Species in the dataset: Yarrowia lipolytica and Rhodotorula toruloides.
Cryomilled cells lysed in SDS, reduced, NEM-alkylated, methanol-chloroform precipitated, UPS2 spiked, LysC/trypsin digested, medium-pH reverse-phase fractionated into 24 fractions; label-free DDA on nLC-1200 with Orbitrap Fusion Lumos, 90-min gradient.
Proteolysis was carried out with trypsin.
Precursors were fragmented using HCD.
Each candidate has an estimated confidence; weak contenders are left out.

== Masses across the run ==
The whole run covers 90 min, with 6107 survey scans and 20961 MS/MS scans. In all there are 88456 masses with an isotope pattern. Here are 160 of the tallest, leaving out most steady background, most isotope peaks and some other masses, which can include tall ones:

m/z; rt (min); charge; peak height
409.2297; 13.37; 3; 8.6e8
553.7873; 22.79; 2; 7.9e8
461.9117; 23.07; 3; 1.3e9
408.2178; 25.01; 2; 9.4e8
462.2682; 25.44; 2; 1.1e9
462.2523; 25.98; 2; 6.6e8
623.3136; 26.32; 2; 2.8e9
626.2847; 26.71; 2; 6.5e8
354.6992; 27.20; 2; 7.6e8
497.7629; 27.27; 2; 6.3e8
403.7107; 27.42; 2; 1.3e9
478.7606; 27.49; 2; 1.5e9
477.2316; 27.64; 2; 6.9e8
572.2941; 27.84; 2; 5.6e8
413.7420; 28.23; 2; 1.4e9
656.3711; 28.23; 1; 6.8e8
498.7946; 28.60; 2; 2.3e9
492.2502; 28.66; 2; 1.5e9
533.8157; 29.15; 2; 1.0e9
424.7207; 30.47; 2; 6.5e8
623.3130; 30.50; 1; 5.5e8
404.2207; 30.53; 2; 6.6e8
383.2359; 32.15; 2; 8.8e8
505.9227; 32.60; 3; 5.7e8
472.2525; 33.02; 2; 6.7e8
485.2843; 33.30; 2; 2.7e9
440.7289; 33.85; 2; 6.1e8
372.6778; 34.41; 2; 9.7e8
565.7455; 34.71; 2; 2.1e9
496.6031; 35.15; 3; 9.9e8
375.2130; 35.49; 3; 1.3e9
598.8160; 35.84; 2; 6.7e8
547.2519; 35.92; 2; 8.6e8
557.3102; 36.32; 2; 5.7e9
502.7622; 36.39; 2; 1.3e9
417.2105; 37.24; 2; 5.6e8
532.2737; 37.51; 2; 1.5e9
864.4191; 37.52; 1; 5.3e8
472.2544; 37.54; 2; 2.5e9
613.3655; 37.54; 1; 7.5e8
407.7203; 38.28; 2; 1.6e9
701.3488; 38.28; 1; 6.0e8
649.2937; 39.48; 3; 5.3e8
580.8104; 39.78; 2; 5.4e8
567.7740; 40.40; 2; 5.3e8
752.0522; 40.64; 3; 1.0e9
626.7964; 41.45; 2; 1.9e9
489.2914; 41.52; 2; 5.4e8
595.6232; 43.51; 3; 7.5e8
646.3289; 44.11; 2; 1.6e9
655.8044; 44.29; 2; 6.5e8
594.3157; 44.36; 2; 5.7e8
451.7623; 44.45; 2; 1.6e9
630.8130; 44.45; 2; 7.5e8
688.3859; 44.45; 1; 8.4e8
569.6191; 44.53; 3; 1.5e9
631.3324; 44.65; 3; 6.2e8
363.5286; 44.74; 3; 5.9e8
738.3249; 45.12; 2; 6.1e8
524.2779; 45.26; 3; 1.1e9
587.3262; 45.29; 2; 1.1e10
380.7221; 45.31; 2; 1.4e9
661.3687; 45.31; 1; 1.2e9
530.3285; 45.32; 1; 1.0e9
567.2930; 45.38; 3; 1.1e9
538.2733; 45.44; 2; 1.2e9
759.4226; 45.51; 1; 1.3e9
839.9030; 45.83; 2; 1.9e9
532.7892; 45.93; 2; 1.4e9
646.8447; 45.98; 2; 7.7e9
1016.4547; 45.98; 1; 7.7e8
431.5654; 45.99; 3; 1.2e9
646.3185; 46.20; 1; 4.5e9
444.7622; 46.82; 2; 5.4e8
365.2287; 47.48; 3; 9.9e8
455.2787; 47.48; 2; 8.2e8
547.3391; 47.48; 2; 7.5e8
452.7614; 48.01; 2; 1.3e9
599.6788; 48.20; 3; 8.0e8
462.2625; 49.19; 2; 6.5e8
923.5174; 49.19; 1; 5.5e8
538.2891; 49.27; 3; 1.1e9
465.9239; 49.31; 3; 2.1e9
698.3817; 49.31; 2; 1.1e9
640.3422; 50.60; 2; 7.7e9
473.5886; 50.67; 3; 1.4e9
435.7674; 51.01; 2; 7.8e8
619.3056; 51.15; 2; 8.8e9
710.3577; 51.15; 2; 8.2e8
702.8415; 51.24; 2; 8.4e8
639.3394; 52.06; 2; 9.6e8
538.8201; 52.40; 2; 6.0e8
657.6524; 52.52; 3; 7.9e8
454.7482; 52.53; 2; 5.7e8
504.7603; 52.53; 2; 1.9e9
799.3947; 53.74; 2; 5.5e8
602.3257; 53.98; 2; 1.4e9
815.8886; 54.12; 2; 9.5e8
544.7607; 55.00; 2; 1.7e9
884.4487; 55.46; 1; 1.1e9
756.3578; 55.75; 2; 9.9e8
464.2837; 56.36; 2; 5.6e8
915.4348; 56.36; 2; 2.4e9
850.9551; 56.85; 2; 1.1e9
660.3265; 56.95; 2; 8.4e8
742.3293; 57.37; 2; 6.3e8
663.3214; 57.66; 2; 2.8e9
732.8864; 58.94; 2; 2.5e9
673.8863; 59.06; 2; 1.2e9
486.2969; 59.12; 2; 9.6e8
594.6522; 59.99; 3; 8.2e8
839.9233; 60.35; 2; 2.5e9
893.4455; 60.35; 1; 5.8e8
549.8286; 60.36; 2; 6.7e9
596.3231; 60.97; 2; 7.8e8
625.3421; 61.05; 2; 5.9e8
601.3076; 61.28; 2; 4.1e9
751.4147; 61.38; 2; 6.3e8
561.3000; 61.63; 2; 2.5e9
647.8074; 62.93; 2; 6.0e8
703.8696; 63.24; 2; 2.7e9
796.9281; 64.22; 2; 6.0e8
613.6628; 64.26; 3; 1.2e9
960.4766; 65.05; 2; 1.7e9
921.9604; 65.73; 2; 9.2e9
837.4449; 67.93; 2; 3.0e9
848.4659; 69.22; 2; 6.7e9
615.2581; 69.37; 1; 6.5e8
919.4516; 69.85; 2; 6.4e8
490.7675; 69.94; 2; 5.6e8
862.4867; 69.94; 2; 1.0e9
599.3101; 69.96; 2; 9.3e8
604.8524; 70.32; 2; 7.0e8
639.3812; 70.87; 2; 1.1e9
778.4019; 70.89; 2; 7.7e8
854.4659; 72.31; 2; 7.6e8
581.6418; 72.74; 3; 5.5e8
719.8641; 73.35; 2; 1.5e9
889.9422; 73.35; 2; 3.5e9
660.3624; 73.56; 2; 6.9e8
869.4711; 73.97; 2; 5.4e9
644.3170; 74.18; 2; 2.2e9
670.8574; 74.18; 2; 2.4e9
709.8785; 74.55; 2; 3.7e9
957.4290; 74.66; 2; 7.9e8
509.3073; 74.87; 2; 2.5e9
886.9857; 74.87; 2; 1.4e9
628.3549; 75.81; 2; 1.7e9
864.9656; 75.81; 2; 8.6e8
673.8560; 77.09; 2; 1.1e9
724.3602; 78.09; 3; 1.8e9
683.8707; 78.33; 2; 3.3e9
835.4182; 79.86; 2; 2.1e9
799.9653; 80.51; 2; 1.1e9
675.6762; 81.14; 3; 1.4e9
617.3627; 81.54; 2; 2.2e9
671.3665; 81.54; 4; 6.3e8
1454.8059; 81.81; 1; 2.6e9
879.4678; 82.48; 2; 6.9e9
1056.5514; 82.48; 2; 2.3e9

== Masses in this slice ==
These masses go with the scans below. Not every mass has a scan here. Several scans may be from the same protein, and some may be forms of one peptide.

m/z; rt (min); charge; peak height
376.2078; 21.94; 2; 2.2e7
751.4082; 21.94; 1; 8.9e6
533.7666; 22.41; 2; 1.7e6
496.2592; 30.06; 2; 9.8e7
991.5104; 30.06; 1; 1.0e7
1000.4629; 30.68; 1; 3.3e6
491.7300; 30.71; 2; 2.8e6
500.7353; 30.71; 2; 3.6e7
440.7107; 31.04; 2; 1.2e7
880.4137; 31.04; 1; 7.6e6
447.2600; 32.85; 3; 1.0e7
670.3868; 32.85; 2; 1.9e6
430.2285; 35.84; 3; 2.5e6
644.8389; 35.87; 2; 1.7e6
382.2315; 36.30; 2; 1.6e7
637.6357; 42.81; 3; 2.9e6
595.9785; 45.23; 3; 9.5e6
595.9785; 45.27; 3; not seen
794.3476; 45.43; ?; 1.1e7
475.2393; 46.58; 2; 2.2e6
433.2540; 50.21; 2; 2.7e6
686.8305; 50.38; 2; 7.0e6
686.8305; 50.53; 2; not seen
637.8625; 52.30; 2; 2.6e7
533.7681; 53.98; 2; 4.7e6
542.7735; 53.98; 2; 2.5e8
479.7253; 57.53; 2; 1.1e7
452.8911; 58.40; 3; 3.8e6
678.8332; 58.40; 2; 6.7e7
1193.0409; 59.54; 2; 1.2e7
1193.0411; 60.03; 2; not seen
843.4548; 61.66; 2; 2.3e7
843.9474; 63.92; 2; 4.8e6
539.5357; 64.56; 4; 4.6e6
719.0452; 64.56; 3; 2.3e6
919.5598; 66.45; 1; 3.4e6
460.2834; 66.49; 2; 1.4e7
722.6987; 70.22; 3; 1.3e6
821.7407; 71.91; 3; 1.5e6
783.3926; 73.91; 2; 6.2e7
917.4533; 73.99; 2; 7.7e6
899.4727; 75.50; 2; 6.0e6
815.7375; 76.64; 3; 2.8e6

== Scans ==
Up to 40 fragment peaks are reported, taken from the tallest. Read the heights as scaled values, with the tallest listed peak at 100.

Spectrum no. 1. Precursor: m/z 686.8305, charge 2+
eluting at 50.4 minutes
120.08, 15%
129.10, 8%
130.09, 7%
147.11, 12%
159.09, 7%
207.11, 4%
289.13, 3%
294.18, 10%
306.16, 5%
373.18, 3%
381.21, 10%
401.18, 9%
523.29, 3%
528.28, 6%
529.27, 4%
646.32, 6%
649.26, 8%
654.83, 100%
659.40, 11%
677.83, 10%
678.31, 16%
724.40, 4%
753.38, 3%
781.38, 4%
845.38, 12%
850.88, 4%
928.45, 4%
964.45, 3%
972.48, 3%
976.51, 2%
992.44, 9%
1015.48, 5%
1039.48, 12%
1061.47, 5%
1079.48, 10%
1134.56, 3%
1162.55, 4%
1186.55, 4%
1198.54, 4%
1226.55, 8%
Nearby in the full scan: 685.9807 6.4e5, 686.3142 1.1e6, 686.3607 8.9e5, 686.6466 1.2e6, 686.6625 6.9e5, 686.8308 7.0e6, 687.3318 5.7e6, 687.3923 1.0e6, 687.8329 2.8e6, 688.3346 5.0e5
Proposed peptides:
* REDM[Oxidation]TPVFSFK, 0.99
Fragment ions:
  120.08 imm(F)
  129.10 y1-H2O
  130.09 y1-NH3
  147.11 y1
  294.18 y2
  373.18 a3
  381.21 y3
  401.18 b3
  528.28 y4
  649.26 b5
  654.83 precursor-CH4SO^2
  677.83 precursor-H2O^2
  678.31 precursor-NH3^2
  724.40 y6
  781.38 b7-CH4SO
  845.38 b7
  928.45 b8-CH4SO
  964.45 a8
  972.48 y8
  992.44 b8
  1015.48 b9-CH4SO
  1061.47 b9-H2O
  1079.48 b9
  1162.55 b10-CH4SO
  1198.54 y10-H2O
  1226.55 b10

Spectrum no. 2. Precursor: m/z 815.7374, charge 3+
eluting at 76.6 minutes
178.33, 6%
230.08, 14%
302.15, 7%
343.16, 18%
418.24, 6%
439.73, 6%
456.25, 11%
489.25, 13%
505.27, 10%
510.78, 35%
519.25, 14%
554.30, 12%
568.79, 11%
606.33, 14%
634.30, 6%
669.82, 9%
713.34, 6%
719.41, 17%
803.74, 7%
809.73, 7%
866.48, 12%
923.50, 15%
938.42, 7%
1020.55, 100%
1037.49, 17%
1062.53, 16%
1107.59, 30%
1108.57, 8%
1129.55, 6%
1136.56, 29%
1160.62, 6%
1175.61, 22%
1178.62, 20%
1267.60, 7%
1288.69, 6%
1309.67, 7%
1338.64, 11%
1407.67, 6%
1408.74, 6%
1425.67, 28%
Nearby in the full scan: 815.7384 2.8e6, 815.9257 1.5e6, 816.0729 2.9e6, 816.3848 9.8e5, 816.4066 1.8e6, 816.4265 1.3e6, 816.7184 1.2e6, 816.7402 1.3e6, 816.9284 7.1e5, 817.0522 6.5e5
Proposed peptides:
* LNDRNPC[Nethylmaleimide]VVMASPGFLTSGVSR, 0.99
Fragment ions:
  230.08 int ND
  302.15 int PGF
  343.16 b3
  418.24 y4
  505.27 y5
  510.78 y10^2
  519.25 b8^2
  554.30 y11^2
  568.79 b9^2
  606.33 y6
  634.30 b10^2
  669.82 b11^2
  713.34 b12^2
  719.41 y7
  809.73 precursor-H2O^3
  866.48 y8
  923.50 y9
  938.42 b7
  1020.55 y10
  1037.49 b8
  1107.59 y11
  1108.57 a9
  1136.56 b9
  1160.62 y12-H2O
  1178.62 y12
  1267.60 b10
  1309.67 y13
  1338.64 b11
  1407.67 b12-H2O
  1408.74 y14
  1425.67 b12

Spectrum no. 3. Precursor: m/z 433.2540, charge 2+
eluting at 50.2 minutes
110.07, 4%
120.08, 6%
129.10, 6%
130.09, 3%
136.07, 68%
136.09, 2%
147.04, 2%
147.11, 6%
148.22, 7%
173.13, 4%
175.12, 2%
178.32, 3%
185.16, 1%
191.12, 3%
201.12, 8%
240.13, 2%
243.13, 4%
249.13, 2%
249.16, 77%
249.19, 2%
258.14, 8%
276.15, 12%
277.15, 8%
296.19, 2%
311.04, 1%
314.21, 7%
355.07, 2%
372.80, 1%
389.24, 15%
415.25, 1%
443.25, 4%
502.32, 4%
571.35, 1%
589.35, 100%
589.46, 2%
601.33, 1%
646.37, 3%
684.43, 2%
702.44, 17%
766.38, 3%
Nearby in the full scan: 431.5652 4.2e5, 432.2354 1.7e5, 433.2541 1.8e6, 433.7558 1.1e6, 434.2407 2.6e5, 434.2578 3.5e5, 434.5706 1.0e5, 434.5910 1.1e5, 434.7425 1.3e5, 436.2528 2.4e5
Proposed peptides:
* YISILEK, 0.99
Fragment ions:
  129.10 y1-H2O
  130.09 y1-NH3
  136.07 imm(Y)
  147.11 y1
  173.13 int IS-CO
  201.12 int IS
  243.13 int LE
  249.16 a2
  258.14 y2-H2O
  276.15 y2
  277.15 b2
  296.19 int ISI-H2O
  314.21 int ISI
  389.24 y3
  443.25 int SILE
  502.32 y4
  571.35 y5-H2O
  589.35 y5
  684.43 y6-H2O
  702.44 y6

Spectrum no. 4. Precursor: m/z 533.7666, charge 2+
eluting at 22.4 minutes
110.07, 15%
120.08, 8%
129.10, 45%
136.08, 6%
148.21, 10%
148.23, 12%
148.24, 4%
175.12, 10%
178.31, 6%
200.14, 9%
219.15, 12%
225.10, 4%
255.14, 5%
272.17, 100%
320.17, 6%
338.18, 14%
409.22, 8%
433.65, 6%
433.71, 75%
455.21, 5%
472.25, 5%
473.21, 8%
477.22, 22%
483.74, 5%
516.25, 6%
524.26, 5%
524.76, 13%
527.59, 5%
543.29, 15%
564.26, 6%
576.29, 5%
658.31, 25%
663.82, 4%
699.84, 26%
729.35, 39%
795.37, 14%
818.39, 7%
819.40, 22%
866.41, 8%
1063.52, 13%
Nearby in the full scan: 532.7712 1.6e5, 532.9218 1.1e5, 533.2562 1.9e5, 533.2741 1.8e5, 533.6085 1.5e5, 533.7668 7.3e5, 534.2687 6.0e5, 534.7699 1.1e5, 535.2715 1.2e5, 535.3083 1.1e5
Proposed peptides: unassigned

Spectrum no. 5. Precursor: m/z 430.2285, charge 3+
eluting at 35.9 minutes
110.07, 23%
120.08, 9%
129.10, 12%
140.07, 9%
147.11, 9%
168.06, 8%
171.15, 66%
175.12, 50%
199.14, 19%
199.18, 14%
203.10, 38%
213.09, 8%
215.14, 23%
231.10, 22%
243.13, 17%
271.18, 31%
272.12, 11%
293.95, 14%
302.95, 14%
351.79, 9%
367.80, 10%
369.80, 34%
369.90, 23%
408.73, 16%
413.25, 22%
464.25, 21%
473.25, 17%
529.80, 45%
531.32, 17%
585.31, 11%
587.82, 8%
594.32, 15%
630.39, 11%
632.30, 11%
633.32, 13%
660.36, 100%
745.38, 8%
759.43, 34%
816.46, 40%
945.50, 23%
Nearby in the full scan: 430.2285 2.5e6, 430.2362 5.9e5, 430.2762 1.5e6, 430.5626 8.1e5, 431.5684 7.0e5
Proposed peptides:
* TEIEGEVLRDK, 0.99
Fragment ions:
  129.10 y1-H2O
  147.11 y1
  203.10 a2
  213.09 b2-H2O
  231.10 b2
  408.73 y7^2
  464.25 y8-H2O^2
  473.25 y8^2
  529.80 y9^2
  531.32 y4
  585.31 y10-H2O^2
  594.32 y10^2
  630.39 y5
  759.43 y6
  816.46 y7
  945.50 y8

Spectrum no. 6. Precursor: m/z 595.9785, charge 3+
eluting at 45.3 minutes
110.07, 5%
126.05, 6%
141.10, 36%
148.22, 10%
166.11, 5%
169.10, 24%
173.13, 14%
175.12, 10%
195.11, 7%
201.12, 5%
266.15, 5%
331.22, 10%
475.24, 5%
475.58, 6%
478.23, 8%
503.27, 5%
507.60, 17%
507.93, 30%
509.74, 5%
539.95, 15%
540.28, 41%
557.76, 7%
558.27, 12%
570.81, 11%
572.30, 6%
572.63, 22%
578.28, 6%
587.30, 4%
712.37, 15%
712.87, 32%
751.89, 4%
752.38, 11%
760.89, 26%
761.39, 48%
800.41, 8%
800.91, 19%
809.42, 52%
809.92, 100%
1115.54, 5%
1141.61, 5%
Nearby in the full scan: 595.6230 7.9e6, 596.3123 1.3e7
Proposed peptides:
* APPPPADAPILGADGDRR, 0.90
Fragment ions:
  141.10 a2
  166.11 y2^2
  169.10 b2
  175.12 y1
  266.15 b3
  331.22 y2
  478.23 int PPPAD
  503.27 y4
  507.60 y15^3
  507.93 y15^3 isotope
  539.95 y16^3
  570.81 y11^2
  572.30 y17^3
  712.37 y14^2
  751.89 y15-H2O^2
  752.38 y15-NH3^2
  760.89 y15^2
  800.41 y16-H2O^2
  809.42 y16^2
  809.92 y16^2 isotope

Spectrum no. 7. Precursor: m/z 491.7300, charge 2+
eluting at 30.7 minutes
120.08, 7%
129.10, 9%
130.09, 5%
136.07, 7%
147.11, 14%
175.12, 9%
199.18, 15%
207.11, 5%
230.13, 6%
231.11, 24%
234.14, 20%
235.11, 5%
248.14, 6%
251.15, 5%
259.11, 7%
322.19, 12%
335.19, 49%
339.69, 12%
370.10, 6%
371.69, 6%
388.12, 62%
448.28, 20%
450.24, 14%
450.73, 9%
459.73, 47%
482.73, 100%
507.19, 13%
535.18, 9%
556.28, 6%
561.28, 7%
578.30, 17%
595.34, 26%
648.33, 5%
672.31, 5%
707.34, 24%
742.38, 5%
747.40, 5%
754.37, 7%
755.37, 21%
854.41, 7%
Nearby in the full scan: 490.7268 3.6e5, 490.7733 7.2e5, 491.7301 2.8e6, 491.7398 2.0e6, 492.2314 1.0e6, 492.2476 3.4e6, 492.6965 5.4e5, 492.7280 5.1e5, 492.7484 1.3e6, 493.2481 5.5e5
Proposed peptides:
* [Glu->pyro-Glu]-EEM[Oxidation]FITSK, 0.75
Fragment ions:
  120.08 imm(F)
  129.10 y1-H2O
  130.09 y1-NH3
  147.11 y1
  234.14 y2
  335.19 y3
  339.69 y6-CH4SO^2
  370.10 b3-H2O
  371.69 y6^2
  388.12 b3
  448.28 y4
  459.73 precursor-CH4SO^2
  507.19 a4
  535.18 b4
  595.34 y5
  742.38 y6

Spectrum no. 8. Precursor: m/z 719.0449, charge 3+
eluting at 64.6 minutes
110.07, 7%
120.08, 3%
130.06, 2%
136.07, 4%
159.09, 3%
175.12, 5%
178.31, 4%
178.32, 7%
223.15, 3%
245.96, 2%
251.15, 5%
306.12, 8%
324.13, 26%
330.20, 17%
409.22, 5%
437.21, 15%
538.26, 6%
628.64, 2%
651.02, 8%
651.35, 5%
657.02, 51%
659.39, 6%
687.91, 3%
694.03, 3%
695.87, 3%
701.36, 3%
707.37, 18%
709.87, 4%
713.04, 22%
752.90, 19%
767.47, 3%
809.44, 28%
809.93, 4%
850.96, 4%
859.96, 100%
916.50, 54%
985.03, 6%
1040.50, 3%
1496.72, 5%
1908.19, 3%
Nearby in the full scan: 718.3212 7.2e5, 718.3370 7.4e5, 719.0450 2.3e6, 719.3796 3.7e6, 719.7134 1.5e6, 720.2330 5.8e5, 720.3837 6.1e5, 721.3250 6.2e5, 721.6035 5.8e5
Proposed peptides:
* GEHLTLNEVGLFADGTAVRR, 0.90
Fragment ions:
  110.07 imm(H)
  120.08 imm(F)
  175.12 y1
  223.15 int HL-CO
  251.15 int HL
  306.12 b3-H2O
  324.13 b3
  330.20 y6^2
  409.22 a4
  437.21 b4
  538.26 b5
  651.35 b6
  657.02 y18^3
  659.39 y6
  695.87 y13^2
  713.04 precursor-H2O^3
  752.90 y14^2
  809.44 y15^2
  850.96 y16-H2O^2
  859.96 y16^2
  916.50 y17^2
  985.03 y18^2
  1496.72 b14

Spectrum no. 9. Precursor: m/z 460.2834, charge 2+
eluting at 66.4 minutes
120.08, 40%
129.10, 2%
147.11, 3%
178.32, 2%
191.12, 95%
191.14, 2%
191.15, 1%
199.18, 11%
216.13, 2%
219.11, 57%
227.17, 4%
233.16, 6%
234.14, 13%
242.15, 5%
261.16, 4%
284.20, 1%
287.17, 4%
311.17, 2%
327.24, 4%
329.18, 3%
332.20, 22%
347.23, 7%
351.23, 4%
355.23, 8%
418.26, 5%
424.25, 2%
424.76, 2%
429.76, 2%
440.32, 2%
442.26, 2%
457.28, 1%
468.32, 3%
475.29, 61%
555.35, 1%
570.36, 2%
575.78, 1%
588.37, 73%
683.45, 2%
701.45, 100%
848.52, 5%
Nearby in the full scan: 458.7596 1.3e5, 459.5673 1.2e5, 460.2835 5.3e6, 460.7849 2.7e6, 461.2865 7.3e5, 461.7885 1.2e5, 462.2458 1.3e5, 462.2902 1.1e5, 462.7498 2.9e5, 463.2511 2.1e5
Proposed peptides:
* AFLIGALSK, 0.99
Fragment ions:
  120.08 imm(F)
  129.10 y1-H2O
  147.11 y1
  191.12 a2
  199.18 int LI-CO
  216.13 y2-H2O
  219.11 b2
  227.17 int LI
  233.16 int FL-CO
  234.14 y2
  242.15 int IGA
  261.16 int FL
  284.20 int LIG
  329.18 int GALS
  332.20 b3
  347.23 y3
  351.23 y7^2
  355.23 int LIGA
  418.26 y4
  424.76 y8^2
  457.28 y5-H2O
  475.29 y5
  570.36 y6-H2O
  588.37 y6
  683.45 y7-H2O
  701.45 y7
  848.52 y8

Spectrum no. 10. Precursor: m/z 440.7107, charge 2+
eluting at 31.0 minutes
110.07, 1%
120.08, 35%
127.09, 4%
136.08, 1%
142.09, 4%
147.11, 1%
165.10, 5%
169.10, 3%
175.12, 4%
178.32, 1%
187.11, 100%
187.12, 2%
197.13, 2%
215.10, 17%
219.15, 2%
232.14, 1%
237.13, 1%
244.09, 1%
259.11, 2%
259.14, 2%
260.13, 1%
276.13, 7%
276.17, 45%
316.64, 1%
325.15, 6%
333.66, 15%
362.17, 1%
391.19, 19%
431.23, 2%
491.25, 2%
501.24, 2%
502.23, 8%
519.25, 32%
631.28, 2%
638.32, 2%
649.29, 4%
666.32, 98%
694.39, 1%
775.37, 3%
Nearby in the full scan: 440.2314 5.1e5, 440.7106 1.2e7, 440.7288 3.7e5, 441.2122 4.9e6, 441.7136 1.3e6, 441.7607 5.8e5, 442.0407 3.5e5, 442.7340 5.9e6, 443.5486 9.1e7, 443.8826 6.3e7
Proposed peptides:
* DVFQDTR, 0.99
Fragment ions:
  120.08 imm(F)
  175.12 y1
  187.11 a2
  215.10 b2
  244.09 int QD
  259.14 y2-NH3
  260.13 y4^2
  276.13 int FQ
  276.17 y2
  325.15 y5-NH3^2
  333.66 y5^2
  362.17 b3
  391.19 y3
  501.24 y4-H2O
  502.23 y4-NH3
  519.25 y4
  649.29 y5-NH3
  666.32 y5

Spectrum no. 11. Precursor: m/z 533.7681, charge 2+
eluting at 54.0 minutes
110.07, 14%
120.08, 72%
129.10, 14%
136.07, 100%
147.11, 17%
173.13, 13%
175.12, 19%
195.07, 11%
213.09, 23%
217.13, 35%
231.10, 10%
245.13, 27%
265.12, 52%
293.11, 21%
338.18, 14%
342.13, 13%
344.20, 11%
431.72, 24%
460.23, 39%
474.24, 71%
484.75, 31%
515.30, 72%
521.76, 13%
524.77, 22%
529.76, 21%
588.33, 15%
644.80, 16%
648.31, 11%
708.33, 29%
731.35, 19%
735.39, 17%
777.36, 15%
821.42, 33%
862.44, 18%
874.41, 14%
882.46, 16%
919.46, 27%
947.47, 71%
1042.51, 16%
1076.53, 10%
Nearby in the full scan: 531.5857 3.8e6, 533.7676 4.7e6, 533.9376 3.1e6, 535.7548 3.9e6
Proposed peptides:
* FGHHHLYR, 0.80
Fragment ions:
  110.07 imm(H)
  120.08 imm(F)
  136.07 imm(Y)
  175.12 y1
  338.18 y2
  431.72 y6^2
  460.23 y7^2
  524.77 precursor-H2O^2
  588.33 y4
  862.44 y6
  874.41 b7-H2O
  919.46 y7

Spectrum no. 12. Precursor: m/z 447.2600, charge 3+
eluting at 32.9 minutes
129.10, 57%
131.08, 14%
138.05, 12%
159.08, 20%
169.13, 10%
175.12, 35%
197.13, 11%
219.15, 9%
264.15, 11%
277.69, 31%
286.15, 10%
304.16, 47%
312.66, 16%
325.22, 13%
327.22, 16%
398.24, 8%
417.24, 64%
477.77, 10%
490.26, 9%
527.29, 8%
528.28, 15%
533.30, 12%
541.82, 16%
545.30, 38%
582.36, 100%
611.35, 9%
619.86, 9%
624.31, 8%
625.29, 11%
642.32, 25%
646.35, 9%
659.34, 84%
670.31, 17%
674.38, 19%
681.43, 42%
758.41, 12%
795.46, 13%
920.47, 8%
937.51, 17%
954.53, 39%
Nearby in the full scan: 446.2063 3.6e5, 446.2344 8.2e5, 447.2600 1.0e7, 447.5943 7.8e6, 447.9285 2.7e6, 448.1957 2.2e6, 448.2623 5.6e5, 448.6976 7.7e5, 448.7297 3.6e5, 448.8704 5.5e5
Proposed peptides:
* TGVKPVVNQIER, 0.99
Fragment ions:
  131.08 a2
  159.08 b2
  169.13 int PV-CO
  175.12 y1
  197.13 int PV
  264.15 y4-H2O^2
  286.15 y2-H2O
  304.16 y2
  325.22 int VKP
  398.24 b8^2
  417.24 y3
  477.77 y8^2
  527.29 y4-H2O
  528.28 y4-NH3
  533.30 y9-NH3^2
  541.82 y9^2
  545.30 y4
  582.36 b6
  611.35 y11-NH3^2
  619.86 y11^2
  642.32 y5-NH3
  659.34 y5
  681.43 b7
  758.41 y6
  937.51 y8-NH3
  954.53 y8

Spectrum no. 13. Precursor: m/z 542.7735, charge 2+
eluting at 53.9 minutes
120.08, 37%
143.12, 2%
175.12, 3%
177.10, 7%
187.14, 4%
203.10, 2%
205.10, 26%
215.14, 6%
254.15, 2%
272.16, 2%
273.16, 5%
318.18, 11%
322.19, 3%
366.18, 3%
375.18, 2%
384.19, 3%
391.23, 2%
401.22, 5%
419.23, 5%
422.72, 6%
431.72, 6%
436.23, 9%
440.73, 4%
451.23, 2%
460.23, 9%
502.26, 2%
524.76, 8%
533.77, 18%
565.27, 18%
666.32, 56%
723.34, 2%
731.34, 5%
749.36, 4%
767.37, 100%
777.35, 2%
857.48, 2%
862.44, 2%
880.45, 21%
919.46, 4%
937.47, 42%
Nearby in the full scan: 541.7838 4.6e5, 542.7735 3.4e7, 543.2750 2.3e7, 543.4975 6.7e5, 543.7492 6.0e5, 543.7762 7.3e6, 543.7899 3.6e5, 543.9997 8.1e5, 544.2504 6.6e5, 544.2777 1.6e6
Proposed peptides:
* FGLTTENFR, 0.99
Fragment ions:
  120.08 imm(F)
  175.12 y1
  177.10 a2
  187.14 int LT-CO
  203.10 int TT
  205.10 b2
  215.14 int LT
  254.15 int GLT-H2O
  272.16 int GLT
  318.18 b3
  322.19 y2
  375.18 y6-H2O^2
  384.19 y6^2
  391.23 a4
  401.22 b4-H2O
  419.23 b4
  431.72 y7-H2O^2
  436.23 y3
  440.73 y7^2
  460.23 y8-H2O^2
  502.26 b5-H2O
  533.77 precursor-H2O^2
  565.27 y4
  666.32 y5
  749.36 y6-H2O
  767.37 y6
  862.44 y7-H2O
  880.45 y7
  919.46 y8-H2O
  937.47 y8

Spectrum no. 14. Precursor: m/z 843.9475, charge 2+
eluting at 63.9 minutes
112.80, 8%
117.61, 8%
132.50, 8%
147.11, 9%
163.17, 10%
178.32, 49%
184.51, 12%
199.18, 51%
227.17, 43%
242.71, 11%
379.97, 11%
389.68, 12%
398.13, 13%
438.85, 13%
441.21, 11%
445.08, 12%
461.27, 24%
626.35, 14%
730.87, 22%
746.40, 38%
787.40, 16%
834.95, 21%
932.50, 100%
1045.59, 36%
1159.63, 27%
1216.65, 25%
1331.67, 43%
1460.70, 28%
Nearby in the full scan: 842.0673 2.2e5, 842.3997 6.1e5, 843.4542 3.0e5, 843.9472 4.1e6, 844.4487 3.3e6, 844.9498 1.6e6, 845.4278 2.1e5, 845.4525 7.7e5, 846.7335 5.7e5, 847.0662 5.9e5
Proposed peptides:
* LLEN[Deamidated]GNLSVDAVTNVK, 0.99
Fragment ions:
  147.11 y1
  199.18 a2
  227.17 b2
  461.27 y4
  730.87 y14^2
  746.40 y7
  787.40 y15^2
  834.95 precursor-H2O^2
  932.50 y9
  1045.59 y10
  1159.63 y11
  1216.65 y12
  1331.67 y13
  1460.70 y14

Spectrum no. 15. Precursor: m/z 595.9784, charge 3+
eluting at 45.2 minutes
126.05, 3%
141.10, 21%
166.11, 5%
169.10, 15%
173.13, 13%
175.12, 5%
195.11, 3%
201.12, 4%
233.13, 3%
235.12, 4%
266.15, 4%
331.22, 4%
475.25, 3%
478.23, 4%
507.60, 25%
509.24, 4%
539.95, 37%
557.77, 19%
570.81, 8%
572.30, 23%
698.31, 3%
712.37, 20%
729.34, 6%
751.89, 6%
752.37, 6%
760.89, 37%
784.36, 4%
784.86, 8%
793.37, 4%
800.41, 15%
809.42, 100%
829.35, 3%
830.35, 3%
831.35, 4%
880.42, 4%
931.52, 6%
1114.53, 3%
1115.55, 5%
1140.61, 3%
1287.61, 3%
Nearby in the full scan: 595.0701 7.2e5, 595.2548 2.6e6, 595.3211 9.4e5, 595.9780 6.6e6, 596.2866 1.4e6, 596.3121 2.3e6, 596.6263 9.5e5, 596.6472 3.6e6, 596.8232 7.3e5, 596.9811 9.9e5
Same precursor as scan 6 and at about the same time. Shared peaks include that scan's y2^2, y11^2, y14^2, y15^2, y15^3, y16^2, y16^3 and y17^3.
Proposed peptides:
* APPPPADAPILGADGDRR, 0.90
Fragment ions:
  141.10 a2
  166.11 y2^2
  169.10 b2
  175.12 y1
  195.11 int PP
  266.15 b3
  331.22 y2
  478.23 int PPPAD
  507.60 y15^3
  539.95 y16^3
  570.81 y11^2
  572.30 y17^3
  712.37 y14^2
  751.89 y15-H2O^2
  760.89 y15^2
  800.41 y16-H2O^2
  809.42 y16^2
  1140.61 y11

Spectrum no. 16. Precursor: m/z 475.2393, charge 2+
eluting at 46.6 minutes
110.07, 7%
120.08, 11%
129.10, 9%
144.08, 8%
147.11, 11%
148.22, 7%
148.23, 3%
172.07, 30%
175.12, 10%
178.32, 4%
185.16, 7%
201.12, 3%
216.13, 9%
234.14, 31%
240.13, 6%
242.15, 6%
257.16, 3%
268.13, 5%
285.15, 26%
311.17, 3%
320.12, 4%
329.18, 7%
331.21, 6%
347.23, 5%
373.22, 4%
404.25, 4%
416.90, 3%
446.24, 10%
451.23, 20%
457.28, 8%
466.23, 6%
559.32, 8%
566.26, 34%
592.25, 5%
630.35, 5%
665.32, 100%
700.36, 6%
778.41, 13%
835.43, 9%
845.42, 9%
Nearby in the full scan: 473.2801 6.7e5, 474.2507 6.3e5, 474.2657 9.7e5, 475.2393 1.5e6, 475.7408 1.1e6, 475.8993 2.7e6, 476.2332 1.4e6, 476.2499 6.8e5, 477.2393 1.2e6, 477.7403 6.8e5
Proposed peptides:
* NGIVDFER, 0.99
Fragment ions:
  120.08 imm(F)
  144.08 a2
  172.07 b2
  175.12 y1
  257.16 a3
  268.13 b3-NH3
  285.15 b3
  451.23 y3
  466.23 precursor-H2O^2
  566.26 y4
  665.32 y5
  778.41 y6
  835.43 y7

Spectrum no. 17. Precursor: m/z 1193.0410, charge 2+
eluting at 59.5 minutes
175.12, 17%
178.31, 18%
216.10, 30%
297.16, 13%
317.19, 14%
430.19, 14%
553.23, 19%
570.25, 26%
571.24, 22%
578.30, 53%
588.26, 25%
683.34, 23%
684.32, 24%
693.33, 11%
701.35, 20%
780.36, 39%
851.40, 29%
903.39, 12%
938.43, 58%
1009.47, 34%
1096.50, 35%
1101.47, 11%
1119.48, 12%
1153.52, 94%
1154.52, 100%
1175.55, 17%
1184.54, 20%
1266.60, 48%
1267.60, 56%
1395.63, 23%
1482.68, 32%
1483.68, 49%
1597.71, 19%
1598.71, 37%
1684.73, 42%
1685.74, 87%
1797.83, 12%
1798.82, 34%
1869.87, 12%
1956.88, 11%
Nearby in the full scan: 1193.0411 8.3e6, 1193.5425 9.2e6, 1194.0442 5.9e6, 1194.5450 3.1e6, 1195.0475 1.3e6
Proposed peptides:
* NTVDSALSDSELGSASASDGGFAAR, 0.99
Fragment ions:
  175.12 y1
  216.10 b2
  297.16 b3-H2O
  317.19 y3
  430.19 b4
  570.25 b6-H2O
  578.30 y6
  588.26 b6
  683.34 b7-H2O
  684.32 b7-NH3
  693.33 y7
  701.35 b7
  780.36 y8
  851.40 y9
  903.39 b9
  938.43 y10
  1009.47 y11
  1096.50 y12
  1101.47 b11-H2O
  1119.48 b11
  1153.52 y13
  1154.52 y13 isotope
  1266.60 y14
  1267.60 y14 isotope
  1395.63 y15
  1482.68 y16
  1483.68 y16 isotope
  1597.71 y17
  1598.71 y17 isotope
  1684.73 y18
  1797.83 y19

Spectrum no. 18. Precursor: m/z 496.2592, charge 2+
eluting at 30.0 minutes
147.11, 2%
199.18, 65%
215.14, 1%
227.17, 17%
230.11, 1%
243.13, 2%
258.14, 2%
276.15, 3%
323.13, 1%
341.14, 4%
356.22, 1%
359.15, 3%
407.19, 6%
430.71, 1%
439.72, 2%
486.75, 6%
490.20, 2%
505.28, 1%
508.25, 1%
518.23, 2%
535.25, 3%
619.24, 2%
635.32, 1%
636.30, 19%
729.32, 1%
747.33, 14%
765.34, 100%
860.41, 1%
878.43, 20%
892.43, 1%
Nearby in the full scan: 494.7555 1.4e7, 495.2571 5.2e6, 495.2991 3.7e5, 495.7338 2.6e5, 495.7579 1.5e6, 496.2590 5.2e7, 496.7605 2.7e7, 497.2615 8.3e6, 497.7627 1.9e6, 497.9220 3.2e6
Proposed peptides:
* LIETQMEK, 0.99
Fragment ions:
  147.11 y1
  199.18 a2
  215.14 int IE-CO
  227.17 b2
  230.11 int TQ
  243.13 int IE
  258.14 y2-H2O
  276.15 y2
  341.14 int ETQ-H2O
  356.22 b3
  359.15 int ETQ
  407.19 y3
  430.71 y7-H2O^2
  439.72 y7^2
  490.20 int ETQM
  518.23 y4-NH3
  535.25 y4
  636.30 y5
  747.33 y6-H2O
  765.34 y6
  860.41 y7-H2O
  878.43 y7

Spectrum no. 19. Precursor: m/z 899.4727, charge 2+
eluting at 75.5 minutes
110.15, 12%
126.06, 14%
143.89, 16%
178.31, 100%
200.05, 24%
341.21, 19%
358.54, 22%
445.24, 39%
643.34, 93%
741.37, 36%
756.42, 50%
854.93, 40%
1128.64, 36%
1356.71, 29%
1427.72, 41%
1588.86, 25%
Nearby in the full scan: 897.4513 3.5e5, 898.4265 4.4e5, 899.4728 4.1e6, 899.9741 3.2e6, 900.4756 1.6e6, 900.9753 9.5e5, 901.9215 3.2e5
Proposed peptides:
* GLVTAC[Nethylmaleimide]SATLLPTPNSK, 0.90
Fragment ions:
  445.24 y4
  643.34 y6
  756.42 y7
  1128.64 y11
  1427.72 y13

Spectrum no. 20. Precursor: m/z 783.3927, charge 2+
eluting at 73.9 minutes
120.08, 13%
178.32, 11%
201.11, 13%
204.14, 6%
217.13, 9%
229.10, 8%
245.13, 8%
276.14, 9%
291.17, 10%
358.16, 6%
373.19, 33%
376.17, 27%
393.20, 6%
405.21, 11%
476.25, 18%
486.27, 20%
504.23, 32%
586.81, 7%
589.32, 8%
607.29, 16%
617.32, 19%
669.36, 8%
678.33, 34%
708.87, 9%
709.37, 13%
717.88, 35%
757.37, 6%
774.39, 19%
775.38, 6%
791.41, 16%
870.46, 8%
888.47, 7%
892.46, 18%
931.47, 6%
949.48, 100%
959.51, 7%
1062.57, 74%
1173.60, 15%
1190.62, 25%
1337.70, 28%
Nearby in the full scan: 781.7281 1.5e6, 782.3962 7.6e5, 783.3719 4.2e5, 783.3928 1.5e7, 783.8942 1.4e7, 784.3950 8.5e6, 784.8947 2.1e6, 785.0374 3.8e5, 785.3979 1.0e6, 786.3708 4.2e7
Proposed peptides:
* MPFQLGTIAMANSGK, 0.99
Fragment ions:
  120.08 imm(F)
  201.11 a2
  204.14 y2
  217.13 int PF-CO
  229.10 b2
  245.13 int PF
  276.14 int FQ
  291.17 y3
  358.16 b3-H2O
  373.19 int PFQ
  376.17 b3
  405.21 y4
  476.25 y5
  486.27 int PFQL
  504.23 b4
  586.81 y12-H2O^2
  589.32 a5
  607.29 y6
  617.32 b5
  678.33 y7
  708.87 y14-H2O^2
  709.37 y14-NH3^2
  717.88 y14^2
  757.37 b7-H2O
  774.39 precursor-H2O^2
  775.38 b7
  791.41 y8
  870.46 b8-H2O
  888.47 b8
  892.46 y9
  931.47 y10-H2O
  949.48 y10
  959.51 b9
  1062.57 y11
  1173.60 y12-NH3
  1190.62 y12
  1337.70 y13

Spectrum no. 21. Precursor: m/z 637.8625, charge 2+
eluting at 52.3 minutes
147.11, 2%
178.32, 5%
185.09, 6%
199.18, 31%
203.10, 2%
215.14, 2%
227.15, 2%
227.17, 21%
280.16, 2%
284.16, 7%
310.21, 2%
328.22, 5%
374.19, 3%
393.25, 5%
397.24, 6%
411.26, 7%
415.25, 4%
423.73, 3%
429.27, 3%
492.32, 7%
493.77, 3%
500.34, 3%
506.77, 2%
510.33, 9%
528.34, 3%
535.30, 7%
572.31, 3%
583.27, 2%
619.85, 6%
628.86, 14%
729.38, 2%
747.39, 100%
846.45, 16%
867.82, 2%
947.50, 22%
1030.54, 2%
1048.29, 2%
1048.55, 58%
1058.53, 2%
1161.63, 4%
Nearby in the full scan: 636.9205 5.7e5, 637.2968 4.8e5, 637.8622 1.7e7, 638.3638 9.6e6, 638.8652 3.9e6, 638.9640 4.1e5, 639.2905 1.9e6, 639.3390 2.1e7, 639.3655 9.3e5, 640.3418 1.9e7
Proposed peptides:
* LLTTVPDSTSLK, 0.99
Fragment ions:
  147.11 y1
  185.09 int TT-H2O
  199.18 a2
  203.10 int TT
  215.14 int LT
  227.17 b2
  310.21 b3-H2O
  328.22 b3
  374.19 y7^2
  411.26 b4-H2O
  415.25 int LTTV
  423.73 y8^2
  429.27 b4
  500.34 a5
  510.33 b5-H2O
  528.34 b5
  535.30 y5
  572.31 y11-H2O^2
  628.86 precursor-H2O^2
  729.38 y7-H2O
  747.39 y7
  846.45 y8
  947.50 y9
  1030.54 y10-H2O
  1048.55 y10
  1161.63 y11

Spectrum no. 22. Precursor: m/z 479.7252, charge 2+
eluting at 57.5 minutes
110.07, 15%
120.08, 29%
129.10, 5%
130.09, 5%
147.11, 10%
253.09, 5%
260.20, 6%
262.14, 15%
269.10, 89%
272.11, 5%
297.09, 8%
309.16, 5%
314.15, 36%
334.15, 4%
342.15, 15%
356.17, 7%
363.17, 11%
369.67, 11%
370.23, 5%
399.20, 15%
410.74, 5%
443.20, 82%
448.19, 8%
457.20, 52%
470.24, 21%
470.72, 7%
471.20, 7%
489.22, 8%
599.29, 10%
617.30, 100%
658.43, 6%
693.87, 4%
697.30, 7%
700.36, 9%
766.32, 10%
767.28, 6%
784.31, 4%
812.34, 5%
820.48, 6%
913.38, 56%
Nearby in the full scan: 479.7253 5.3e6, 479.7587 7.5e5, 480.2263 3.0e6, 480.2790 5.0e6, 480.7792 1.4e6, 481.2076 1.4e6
Proposed peptides:
* C[Nethylmaleimide]IFAHDK, 0.99
Fragment ions:
  110.07 imm(H)
  120.08 imm(F)
  129.10 y1-H2O
  130.09 y1-NH3
  147.11 y1
  253.09 int HD
  262.14 y2
  309.16 y5^2
  314.15 a2
  342.15 b2
  356.17 int FAH
  399.20 y3
  470.24 y4
  470.72 precursor-H2O^2
  471.20 int FAHD
  489.22 b3
  599.29 y5-H2O
  617.30 y5
  812.34 b6

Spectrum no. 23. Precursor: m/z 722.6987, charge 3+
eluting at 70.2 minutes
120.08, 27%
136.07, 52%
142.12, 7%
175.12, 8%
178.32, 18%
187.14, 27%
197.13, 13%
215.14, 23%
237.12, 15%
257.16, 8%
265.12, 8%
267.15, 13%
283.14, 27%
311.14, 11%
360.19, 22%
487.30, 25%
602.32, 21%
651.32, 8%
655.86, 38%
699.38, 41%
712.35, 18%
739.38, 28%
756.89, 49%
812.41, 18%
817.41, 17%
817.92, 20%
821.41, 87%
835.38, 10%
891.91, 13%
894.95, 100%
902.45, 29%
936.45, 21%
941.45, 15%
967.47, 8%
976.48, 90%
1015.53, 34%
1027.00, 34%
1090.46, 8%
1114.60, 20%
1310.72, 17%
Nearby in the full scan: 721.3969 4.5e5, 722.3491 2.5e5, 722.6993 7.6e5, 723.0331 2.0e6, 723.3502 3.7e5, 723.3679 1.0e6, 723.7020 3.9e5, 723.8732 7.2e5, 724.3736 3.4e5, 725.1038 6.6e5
Proposed peptides:
* ITYFEDSPVVLYHDQIAR, 0.99
Fragment ions:
  120.08 imm(F)
  136.07 imm(Y)
  175.12 y1
  187.14 a2
  197.13 b2-H2O
  215.14 b2
  237.12 int TY-CO
  265.12 int TY
  283.14 int YF-CO
  311.14 int YF
  360.19 b3-H2O
  487.30 y4
  602.32 y5
  651.32 y16^3
  655.86 y11^2
  699.38 y12^2
  739.38 y6
  756.89 y13^2
  812.41 y14-H2O^2
  821.41 y14^2
  894.95 y15^2
  902.45 y7
  967.47 y16-H2O^2
  976.48 y16^2
  1015.53 y8
  1027.00 y17^2
  1114.60 y9
  1310.72 y11

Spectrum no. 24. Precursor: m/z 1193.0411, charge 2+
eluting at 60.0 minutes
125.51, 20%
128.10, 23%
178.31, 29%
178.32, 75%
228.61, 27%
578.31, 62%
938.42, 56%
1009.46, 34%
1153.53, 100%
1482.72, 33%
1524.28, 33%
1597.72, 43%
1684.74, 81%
Same precursor as scan 17. Shared peaks include that scan's y6, y10, y11, y13, y17 and y18.
Proposed peptides:
* NTVDSALSDSELGSASASDGGFAAR, 0.90
Fragment ions:
  578.31 y6
  938.42 y10
  1009.46 y11
  1153.53 y13
  1597.72 y17
  1684.74 y18

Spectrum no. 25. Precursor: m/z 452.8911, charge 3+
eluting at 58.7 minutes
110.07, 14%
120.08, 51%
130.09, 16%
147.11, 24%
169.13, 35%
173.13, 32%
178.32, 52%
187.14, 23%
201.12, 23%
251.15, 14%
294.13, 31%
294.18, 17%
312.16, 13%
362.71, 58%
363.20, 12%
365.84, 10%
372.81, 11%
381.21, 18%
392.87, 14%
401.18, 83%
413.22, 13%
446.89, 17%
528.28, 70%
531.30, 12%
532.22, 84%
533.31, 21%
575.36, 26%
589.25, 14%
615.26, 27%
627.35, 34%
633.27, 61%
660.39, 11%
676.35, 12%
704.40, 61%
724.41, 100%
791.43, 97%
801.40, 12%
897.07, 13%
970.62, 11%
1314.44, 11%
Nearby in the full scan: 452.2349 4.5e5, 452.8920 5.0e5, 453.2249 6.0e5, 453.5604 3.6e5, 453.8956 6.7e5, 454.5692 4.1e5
Against scan 1, the neutral mass is about 15.99 Da lighter. The peaks in common include that scan's b3, y1, y2, y3, y4 and y6. Shifted by that mass: scan 1's b5 to 633.27.
Proposed peptides:
* REDMTPVFSFK, 0.99
Fragment ions:
  120.08 imm(F)
  130.09 y1-NH3
  147.11 y1
  294.18 y2
  362.71 y6^2
  363.20 y3-H2O
  381.21 y3
  401.18 b3
  446.89 precursor-H2O^3
  528.28 y4
  532.22 b4
  615.26 b5-H2O
  627.35 y5
  633.27 b5
  724.41 y6

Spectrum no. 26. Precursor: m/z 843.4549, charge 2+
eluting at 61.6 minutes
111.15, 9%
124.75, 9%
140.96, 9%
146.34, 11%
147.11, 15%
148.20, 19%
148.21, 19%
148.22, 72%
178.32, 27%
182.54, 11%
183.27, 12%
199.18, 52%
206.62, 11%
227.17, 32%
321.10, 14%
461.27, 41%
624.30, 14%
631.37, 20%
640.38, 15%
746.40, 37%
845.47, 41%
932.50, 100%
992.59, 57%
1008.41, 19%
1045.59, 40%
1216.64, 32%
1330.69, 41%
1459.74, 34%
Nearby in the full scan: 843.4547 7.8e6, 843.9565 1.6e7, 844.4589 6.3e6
Compared with scan 14, the neutral mass is about 0.99 Da lighter. Shared peaks include that scan's b2, y1, y4, y7, y9, y10 and y12. Moved by the same mass: that scan's y13 to 1330.69, y14 to 1459.74.
Proposed peptides:
* LLENGNLSVDAVTNVK, 0.99
Fragment ions:
  147.11 y1
  199.18 a2
  227.17 b2
  461.27 y4
  624.30 b6-NH3
  631.37 y6
  746.40 y7
  845.47 y8
  932.50 y9
  1045.59 y10
  1216.64 y12
  1330.69 y13
  1459.74 y14

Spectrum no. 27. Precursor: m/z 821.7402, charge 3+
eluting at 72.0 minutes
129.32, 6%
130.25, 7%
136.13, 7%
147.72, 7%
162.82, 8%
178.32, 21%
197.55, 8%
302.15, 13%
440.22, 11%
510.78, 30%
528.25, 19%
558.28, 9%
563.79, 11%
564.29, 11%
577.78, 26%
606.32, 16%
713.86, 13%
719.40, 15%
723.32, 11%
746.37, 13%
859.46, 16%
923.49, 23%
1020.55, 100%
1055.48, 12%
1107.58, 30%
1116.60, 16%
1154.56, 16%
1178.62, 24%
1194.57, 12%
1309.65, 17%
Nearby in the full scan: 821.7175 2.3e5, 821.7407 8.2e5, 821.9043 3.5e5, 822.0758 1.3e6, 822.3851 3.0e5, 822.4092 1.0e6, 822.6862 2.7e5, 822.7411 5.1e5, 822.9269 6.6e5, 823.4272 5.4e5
Proposed peptides:
* LNDRNPC[Nethylmaleimide]VVM[Oxidation]ASPGFLTSGVSR isolated at M+2, 0.70
* LNDRNP[Oxidation]C[Nethylmaleimide]VVMASPGFLTSGVSR isolated at M+2, 0.20
The doubt is over which residue is modified.
Fragment ions for the leading candidate:
  302.15 int PGF
  510.78 y10^2
  606.32 y6
  719.40 y7
  923.49 y9
  1020.55 y10
  1107.58 y11
  1178.62 y12

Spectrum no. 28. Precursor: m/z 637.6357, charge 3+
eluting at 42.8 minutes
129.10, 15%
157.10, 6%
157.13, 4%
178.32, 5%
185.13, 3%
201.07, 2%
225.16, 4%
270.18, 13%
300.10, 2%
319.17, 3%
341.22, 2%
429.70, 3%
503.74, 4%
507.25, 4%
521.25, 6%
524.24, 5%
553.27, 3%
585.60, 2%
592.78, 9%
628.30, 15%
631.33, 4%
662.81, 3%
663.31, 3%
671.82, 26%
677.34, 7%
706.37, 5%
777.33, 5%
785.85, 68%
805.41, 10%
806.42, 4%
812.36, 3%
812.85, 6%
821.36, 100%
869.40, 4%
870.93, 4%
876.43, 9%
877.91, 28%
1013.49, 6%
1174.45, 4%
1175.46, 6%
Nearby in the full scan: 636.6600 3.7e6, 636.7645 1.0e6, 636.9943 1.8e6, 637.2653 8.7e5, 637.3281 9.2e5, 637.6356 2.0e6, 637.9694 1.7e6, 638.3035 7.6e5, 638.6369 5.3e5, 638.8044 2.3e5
Proposed peptides:
* GVIAC[Nethylmaleimide]SAGNHAQGVAMSGR, 0.99
Fragment ions:
  129.10 a2
  157.10 b2
  157.13 int IA-CO
  185.13 int IA
  270.18 b3
  300.10 int AC[Nethylmaleimide]
  319.17 y3
  341.22 b4
  507.25 y10^2
  521.25 y5
  585.60 y17^3
  592.78 y12^2
  628.30 y13^2
  662.81 y14-H2O^2
  663.31 y14-NH3^2
  671.82 y14^2
  677.34 y7
  777.33 y15-NH3^2
  785.85 y15^2
  805.41 y8
  812.36 y16-H2O^2
  812.85 y16-NH3^2
  821.36 y16^2
  869.40 y17-NH3^2
  876.43 y9
  877.91 y17^2
  1013.49 y10

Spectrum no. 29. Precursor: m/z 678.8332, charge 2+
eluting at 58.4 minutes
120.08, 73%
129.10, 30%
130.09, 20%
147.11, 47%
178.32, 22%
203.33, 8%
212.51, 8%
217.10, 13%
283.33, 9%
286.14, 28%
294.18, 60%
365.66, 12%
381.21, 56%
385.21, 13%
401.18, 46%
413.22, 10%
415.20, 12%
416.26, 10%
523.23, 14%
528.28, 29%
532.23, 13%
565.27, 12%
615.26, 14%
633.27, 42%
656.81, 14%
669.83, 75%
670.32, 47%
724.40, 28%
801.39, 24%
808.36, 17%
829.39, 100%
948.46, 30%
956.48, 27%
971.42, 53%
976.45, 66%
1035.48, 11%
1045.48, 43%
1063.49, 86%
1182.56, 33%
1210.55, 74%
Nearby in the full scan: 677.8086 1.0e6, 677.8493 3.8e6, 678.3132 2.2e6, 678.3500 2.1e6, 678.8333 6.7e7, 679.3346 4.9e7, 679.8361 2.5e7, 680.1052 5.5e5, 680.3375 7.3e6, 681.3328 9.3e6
Same neutral mass as scan 25, at another charge and at about the same time. Recurring here: that scan's b3, b5, y1, y2, y3, y4 and y6.
Proposed peptides:
* REDMTPVFSFK, 0.99
Fragment ions:
  120.08 imm(F)
  129.10 y1-H2O
  130.09 y1-NH3
  147.11 y1
  294.18 y2
  365.66 b6^2
  381.21 y3
  401.18 b3
  415.20 b7^2
  523.23 b9-H2O^2
  528.28 y4
  615.26 b5-H2O
  633.27 b5
  669.83 precursor-H2O^2
  670.32 precursor-NH3^2
  724.40 y6
  801.39 a7
  829.39 b7
  948.46 a8
  956.48 y8
  976.45 b8
  1045.48 b9-H2O
  1063.49 b9
  1182.56 y10-H2O
  1210.55 b10
Likely interfering peptide: DGLVYQDAFDGR (2+), giving b3 286.14, b4 385.21, y5 565.27, y7 808.36, y8 971.42

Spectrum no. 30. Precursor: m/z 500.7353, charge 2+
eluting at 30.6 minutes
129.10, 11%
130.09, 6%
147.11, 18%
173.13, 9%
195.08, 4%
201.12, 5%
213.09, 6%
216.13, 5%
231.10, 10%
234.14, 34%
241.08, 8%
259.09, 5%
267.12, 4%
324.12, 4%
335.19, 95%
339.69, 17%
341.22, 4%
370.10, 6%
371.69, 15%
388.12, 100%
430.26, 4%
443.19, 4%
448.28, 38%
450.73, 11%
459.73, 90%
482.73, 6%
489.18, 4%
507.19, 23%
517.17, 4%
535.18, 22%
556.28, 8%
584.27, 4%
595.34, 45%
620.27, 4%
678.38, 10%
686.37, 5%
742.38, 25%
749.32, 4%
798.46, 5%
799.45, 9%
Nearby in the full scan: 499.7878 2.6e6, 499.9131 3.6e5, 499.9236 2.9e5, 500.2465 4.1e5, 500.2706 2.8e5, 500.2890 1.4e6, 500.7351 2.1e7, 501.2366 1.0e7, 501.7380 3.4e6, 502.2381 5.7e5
Proposed peptides:
* EEM[Oxidation]FITSK, 0.99
Fragment ions:
  129.10 y1-H2O
  130.09 y1-NH3
  147.11 y1
  216.13 y2-H2O
  231.10 a2
  234.14 y2
  241.08 b2-H2O
  259.09 b2
  335.19 y3
  339.69 y6-CH4SO^2
  371.69 y6^2
  388.12 b3-H2O
  430.26 y4-H2O
  448.28 y4
  535.18 b4-H2O
  595.34 y5
  678.38 y6-CH4SO
  742.38 y6
  749.32 b6-H2O

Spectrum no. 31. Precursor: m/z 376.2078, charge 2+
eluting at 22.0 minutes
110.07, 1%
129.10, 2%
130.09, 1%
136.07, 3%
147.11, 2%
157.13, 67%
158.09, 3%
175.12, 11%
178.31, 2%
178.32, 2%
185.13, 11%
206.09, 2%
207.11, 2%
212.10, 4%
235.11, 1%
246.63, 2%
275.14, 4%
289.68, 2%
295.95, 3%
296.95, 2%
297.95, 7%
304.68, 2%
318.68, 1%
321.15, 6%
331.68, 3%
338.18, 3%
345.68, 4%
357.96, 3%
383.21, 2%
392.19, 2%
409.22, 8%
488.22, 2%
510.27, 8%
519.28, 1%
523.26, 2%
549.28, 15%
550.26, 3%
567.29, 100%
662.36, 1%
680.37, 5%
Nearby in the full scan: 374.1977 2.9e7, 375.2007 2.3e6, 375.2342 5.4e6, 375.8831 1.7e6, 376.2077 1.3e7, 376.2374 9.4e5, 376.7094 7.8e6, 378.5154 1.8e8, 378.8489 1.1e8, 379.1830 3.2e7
Proposed peptides:
* ALGTAYR, 0.99
Fragment ions:
  136.07 imm(Y)
  157.13 a2
  158.09 y1-NH3
  175.12 y1
  185.13 b2
  207.11 int AY-CO
  235.11 int AY
  246.63 y4-H2O^2
  275.14 y5-H2O^2
  321.15 y2-NH3
  331.68 y6-H2O^2
  338.18 y2
  392.19 y3-NH3
  409.22 y3
  510.27 y4
  549.28 y5-H2O
  550.26 y5-NH3
  567.29 y5
  662.36 y6-H2O
  680.37 y6

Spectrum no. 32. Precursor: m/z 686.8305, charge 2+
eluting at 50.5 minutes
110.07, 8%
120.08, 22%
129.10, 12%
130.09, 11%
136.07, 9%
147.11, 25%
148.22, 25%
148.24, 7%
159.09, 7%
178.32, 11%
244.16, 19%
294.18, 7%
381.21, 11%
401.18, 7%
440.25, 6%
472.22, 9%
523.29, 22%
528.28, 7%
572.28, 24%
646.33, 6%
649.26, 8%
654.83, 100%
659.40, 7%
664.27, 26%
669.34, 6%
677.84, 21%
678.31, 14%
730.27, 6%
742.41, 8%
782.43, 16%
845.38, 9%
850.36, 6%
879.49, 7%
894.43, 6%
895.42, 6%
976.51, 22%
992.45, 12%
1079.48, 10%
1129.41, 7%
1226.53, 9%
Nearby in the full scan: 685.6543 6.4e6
The same precursor as scan 1 and at about the same time. The peaks in common include scan 1's b7, b8, b9, b10, y1, y2, y3 and y4.
Proposed peptides:
* REDM[Oxidation]TPVFSFK, 0.99
Fragment ions:
  120.08 imm(F)
  129.10 y1-H2O
  130.09 y1-NH3
  147.11 y1
  294.18 y2
  381.21 y3
  401.18 b3
  528.28 y4
  649.26 b5
  654.83 precursor-CH4SO^2
  678.31 precursor-NH3^2
  845.38 b7
  992.45 b8
  1079.48 b9
  1226.53 b10

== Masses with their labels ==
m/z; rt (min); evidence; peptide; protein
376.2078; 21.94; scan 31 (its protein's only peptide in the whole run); ALGTAYR; 40S ribosomal protein s23 (A0A511KDV7) (rests on one peptide)
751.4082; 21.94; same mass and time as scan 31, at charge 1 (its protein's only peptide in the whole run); ALGTAYR; 40S ribosomal protein s23 (A0A511KDV7) (rests on one peptide)
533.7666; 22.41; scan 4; unknown; -
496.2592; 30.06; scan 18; LIETQMEK; General negative regulator of transcription subunit (A0A2T0A9I1)
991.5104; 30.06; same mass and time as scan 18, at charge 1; LIETQMEK; General negative regulator of transcription subunit (A0A2T0A9I1)
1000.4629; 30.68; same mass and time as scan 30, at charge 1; EEM[Oxidation]FITSK; Xylose reductase (A0A0K3CLY8)
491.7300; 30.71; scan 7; [Glu->pyro-Glu]-EEM[Oxidation]FITSK (uncertain); Xylose reductase (A0A0K3CLY8), if the peptide is right
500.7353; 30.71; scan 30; EEM[Oxidation]FITSK; Xylose reductase (A0A0K3CLY8)
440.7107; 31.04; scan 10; DVFQDTR; Threonine dehydratase (A0A061AVR0)
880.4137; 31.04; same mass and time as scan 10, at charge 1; DVFQDTR; Threonine dehydratase (A0A061AVR0)
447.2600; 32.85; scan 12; TGVKPVVNQIER; Xylose reductase (A0A0K3CLY8)
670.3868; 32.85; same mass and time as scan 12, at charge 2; TGVKPVVNQIER; Xylose reductase (A0A0K3CLY8)
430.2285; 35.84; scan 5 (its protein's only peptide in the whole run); TEIEGEVLRDK; BY PROTMAP: gi|472583799|gb|EMS21423.1| epidermal growth factor receptor substrate 15 [Rhodosporidium toruloides NP11] gi|647402217|emb|CDR48498.1| RHTO0S18e01376g1_1 [Rhodosporidium toruloides] (A0A0K3CD12) (rests on one peptide)
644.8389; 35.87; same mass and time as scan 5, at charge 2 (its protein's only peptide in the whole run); TEIEGEVLRDK; BY PROTMAP: gi|472583799|gb|EMS21423.1| epidermal growth factor receptor substrate 15 [Rhodosporidium toruloides NP11] gi|647402217|emb|CDR48498.1| RHTO0S18e01376g1_1 [Rhodosporidium toruloides] (A0A0K3CD12) (rests on one peptide)
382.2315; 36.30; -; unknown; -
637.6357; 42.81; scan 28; GVIAC[Nethylmaleimide]SAGNHAQGVAMSGR; Threonine dehydratase (A0A061AVR0)
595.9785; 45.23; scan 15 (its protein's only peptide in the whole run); APPPPADAPILGADGDRR; RNA polymerase II transcription factor B subunit 3 (A0A511KNF9) (rests on one peptide)
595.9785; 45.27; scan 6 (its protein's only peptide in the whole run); APPPPADAPILGADGDRR; RNA polymerase II transcription factor B subunit 3 (A0A511KNF9) (rests on one peptide)
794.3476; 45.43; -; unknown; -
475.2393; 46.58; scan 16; NGIVDFER; Putative signal sequence binding protein (A0A0K3CK94)
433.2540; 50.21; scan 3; YISILEK; Cytochrome P450 (A0A0K3CAX2)
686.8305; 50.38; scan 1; REDM[Oxidation]TPVFSFK; Threonine dehydratase (A0A061AVR0)
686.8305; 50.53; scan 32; REDM[Oxidation]TPVFSFK; Threonine dehydratase (A0A061AVR0)
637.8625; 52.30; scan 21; LLTTVPDSTSLK; Putative signal sequence binding protein (A0A0K3CK94)
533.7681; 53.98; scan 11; FGHHHLYR (uncertain); -
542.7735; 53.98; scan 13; FGLTTENFR; Cytochrome P450 (A0A0K3CAX2)
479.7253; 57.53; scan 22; C[Nethylmaleimide]IFAHDK; Putative signal sequence binding protein (A0A0K3CK94)
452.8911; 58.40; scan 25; REDMTPVFSFK; Threonine dehydratase (A0A061AVR0)
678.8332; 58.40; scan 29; REDMTPVFSFK; Threonine dehydratase (A0A061AVR0)
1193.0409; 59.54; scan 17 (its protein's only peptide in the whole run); NTVDSALSDSELGSASASDGGFAAR; FGENESH: predicted gene_9.364 protein (A0A0K3CKD7) (rests on one peptide)
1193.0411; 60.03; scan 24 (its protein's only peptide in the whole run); NTVDSALSDSELGSASASDGGFAAR; FGENESH: predicted gene_9.364 protein (A0A0K3CKD7) (rests on one peptide)
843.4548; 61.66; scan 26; LLENGNLSVDAVTNVK; General negative regulator of transcription subunit (A0A2T0A9I1)
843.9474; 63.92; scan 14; LLEN[Deamidated]GNLSVDAVTNVK; General negative regulator of transcription subunit (A0A2T0A9I1)
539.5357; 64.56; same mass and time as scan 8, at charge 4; GEHLTLNEVGLFADGTAVRR; Threonine dehydratase (A0A061AVR0)
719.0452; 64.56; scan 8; GEHLTLNEVGLFADGTAVRR; Threonine dehydratase (A0A061AVR0)
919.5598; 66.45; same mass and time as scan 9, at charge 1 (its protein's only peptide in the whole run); AFLIGALSK; Peroxisomal carrier protein, adenine nucleotide transporter (A0A511KFF1) (rests on one peptide)
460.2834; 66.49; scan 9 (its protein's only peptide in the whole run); AFLIGALSK; Peroxisomal carrier protein, adenine nucleotide transporter (A0A511KFF1) (rests on one peptide)
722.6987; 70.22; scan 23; ITYFEDSPVVLYHDQIAR; Putative signal sequence binding protein (A0A0K3CK94)
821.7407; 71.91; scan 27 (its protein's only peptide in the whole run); LNDRNPC[Nethylmaleimide]VVM[Oxidation]ASPGFLTSGVSR isolated at M+2 (site uncertain); Endoribonuclease YSH1 (A0A0K3CD56) (rests on one peptide)
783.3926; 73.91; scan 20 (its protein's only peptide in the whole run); MPFQLGTIAMANSGK; peptidylprolyl isomerase (A0A0K3CIN9) (rests on one peptide)
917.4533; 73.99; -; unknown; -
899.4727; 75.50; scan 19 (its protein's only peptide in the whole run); GLVTAC[Nethylmaleimide]SATLLPTPNSK; mRNA transport regulator 3 (A0A0K3CCZ3) (rests on one peptide)
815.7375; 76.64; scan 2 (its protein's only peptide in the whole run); LNDRNPC[Nethylmaleimide]VVMASPGFLTSGVSR; Endoribonuclease YSH1 (A0A0K3CD56) (rests on one peptide)

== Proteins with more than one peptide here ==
- Scans 1, 8, 10, 25, 28, 29 and 32: 4 peptides of Threonine dehydratase (RHTO0S_06e00188g, A0A061AVR0). These scans cover residues 124-134, 153-171, 302-321 and 351-357 of its 630 residues.
- Scans 3 and 13: 2 peptides of Cytochrome P450 (FGENESH: predicted gene_3.89, A0A0K3CAX2). These scans cover residues 139-147 and 248-254 of its 535 residues.
- Scans 12 and 30: 2 peptides of Xylose reductase (FGENESH: predicted gene_11.74, A0A0K3CLY8). These scans cover residues 71-78 and 179-190 of its 326 residues. Scan 7 may belong here too.
- Scans 14, 18 and 26: 2 peptides of General negative regulator of transcription subunit (AAT19DRAFT_15017, A0A2T0A9I1). These scans cover residues 82-89 and 187-202 of its 638 residues.
- Scans 16, 21, 22 and 23: 4 peptides of Putative signal sequence binding protein (FGENESH: predicted gene_9.52, A0A0K3CK94). These scans cover residues 52-69, 193-199, 387-394 and 565-576 of its 1506 residues.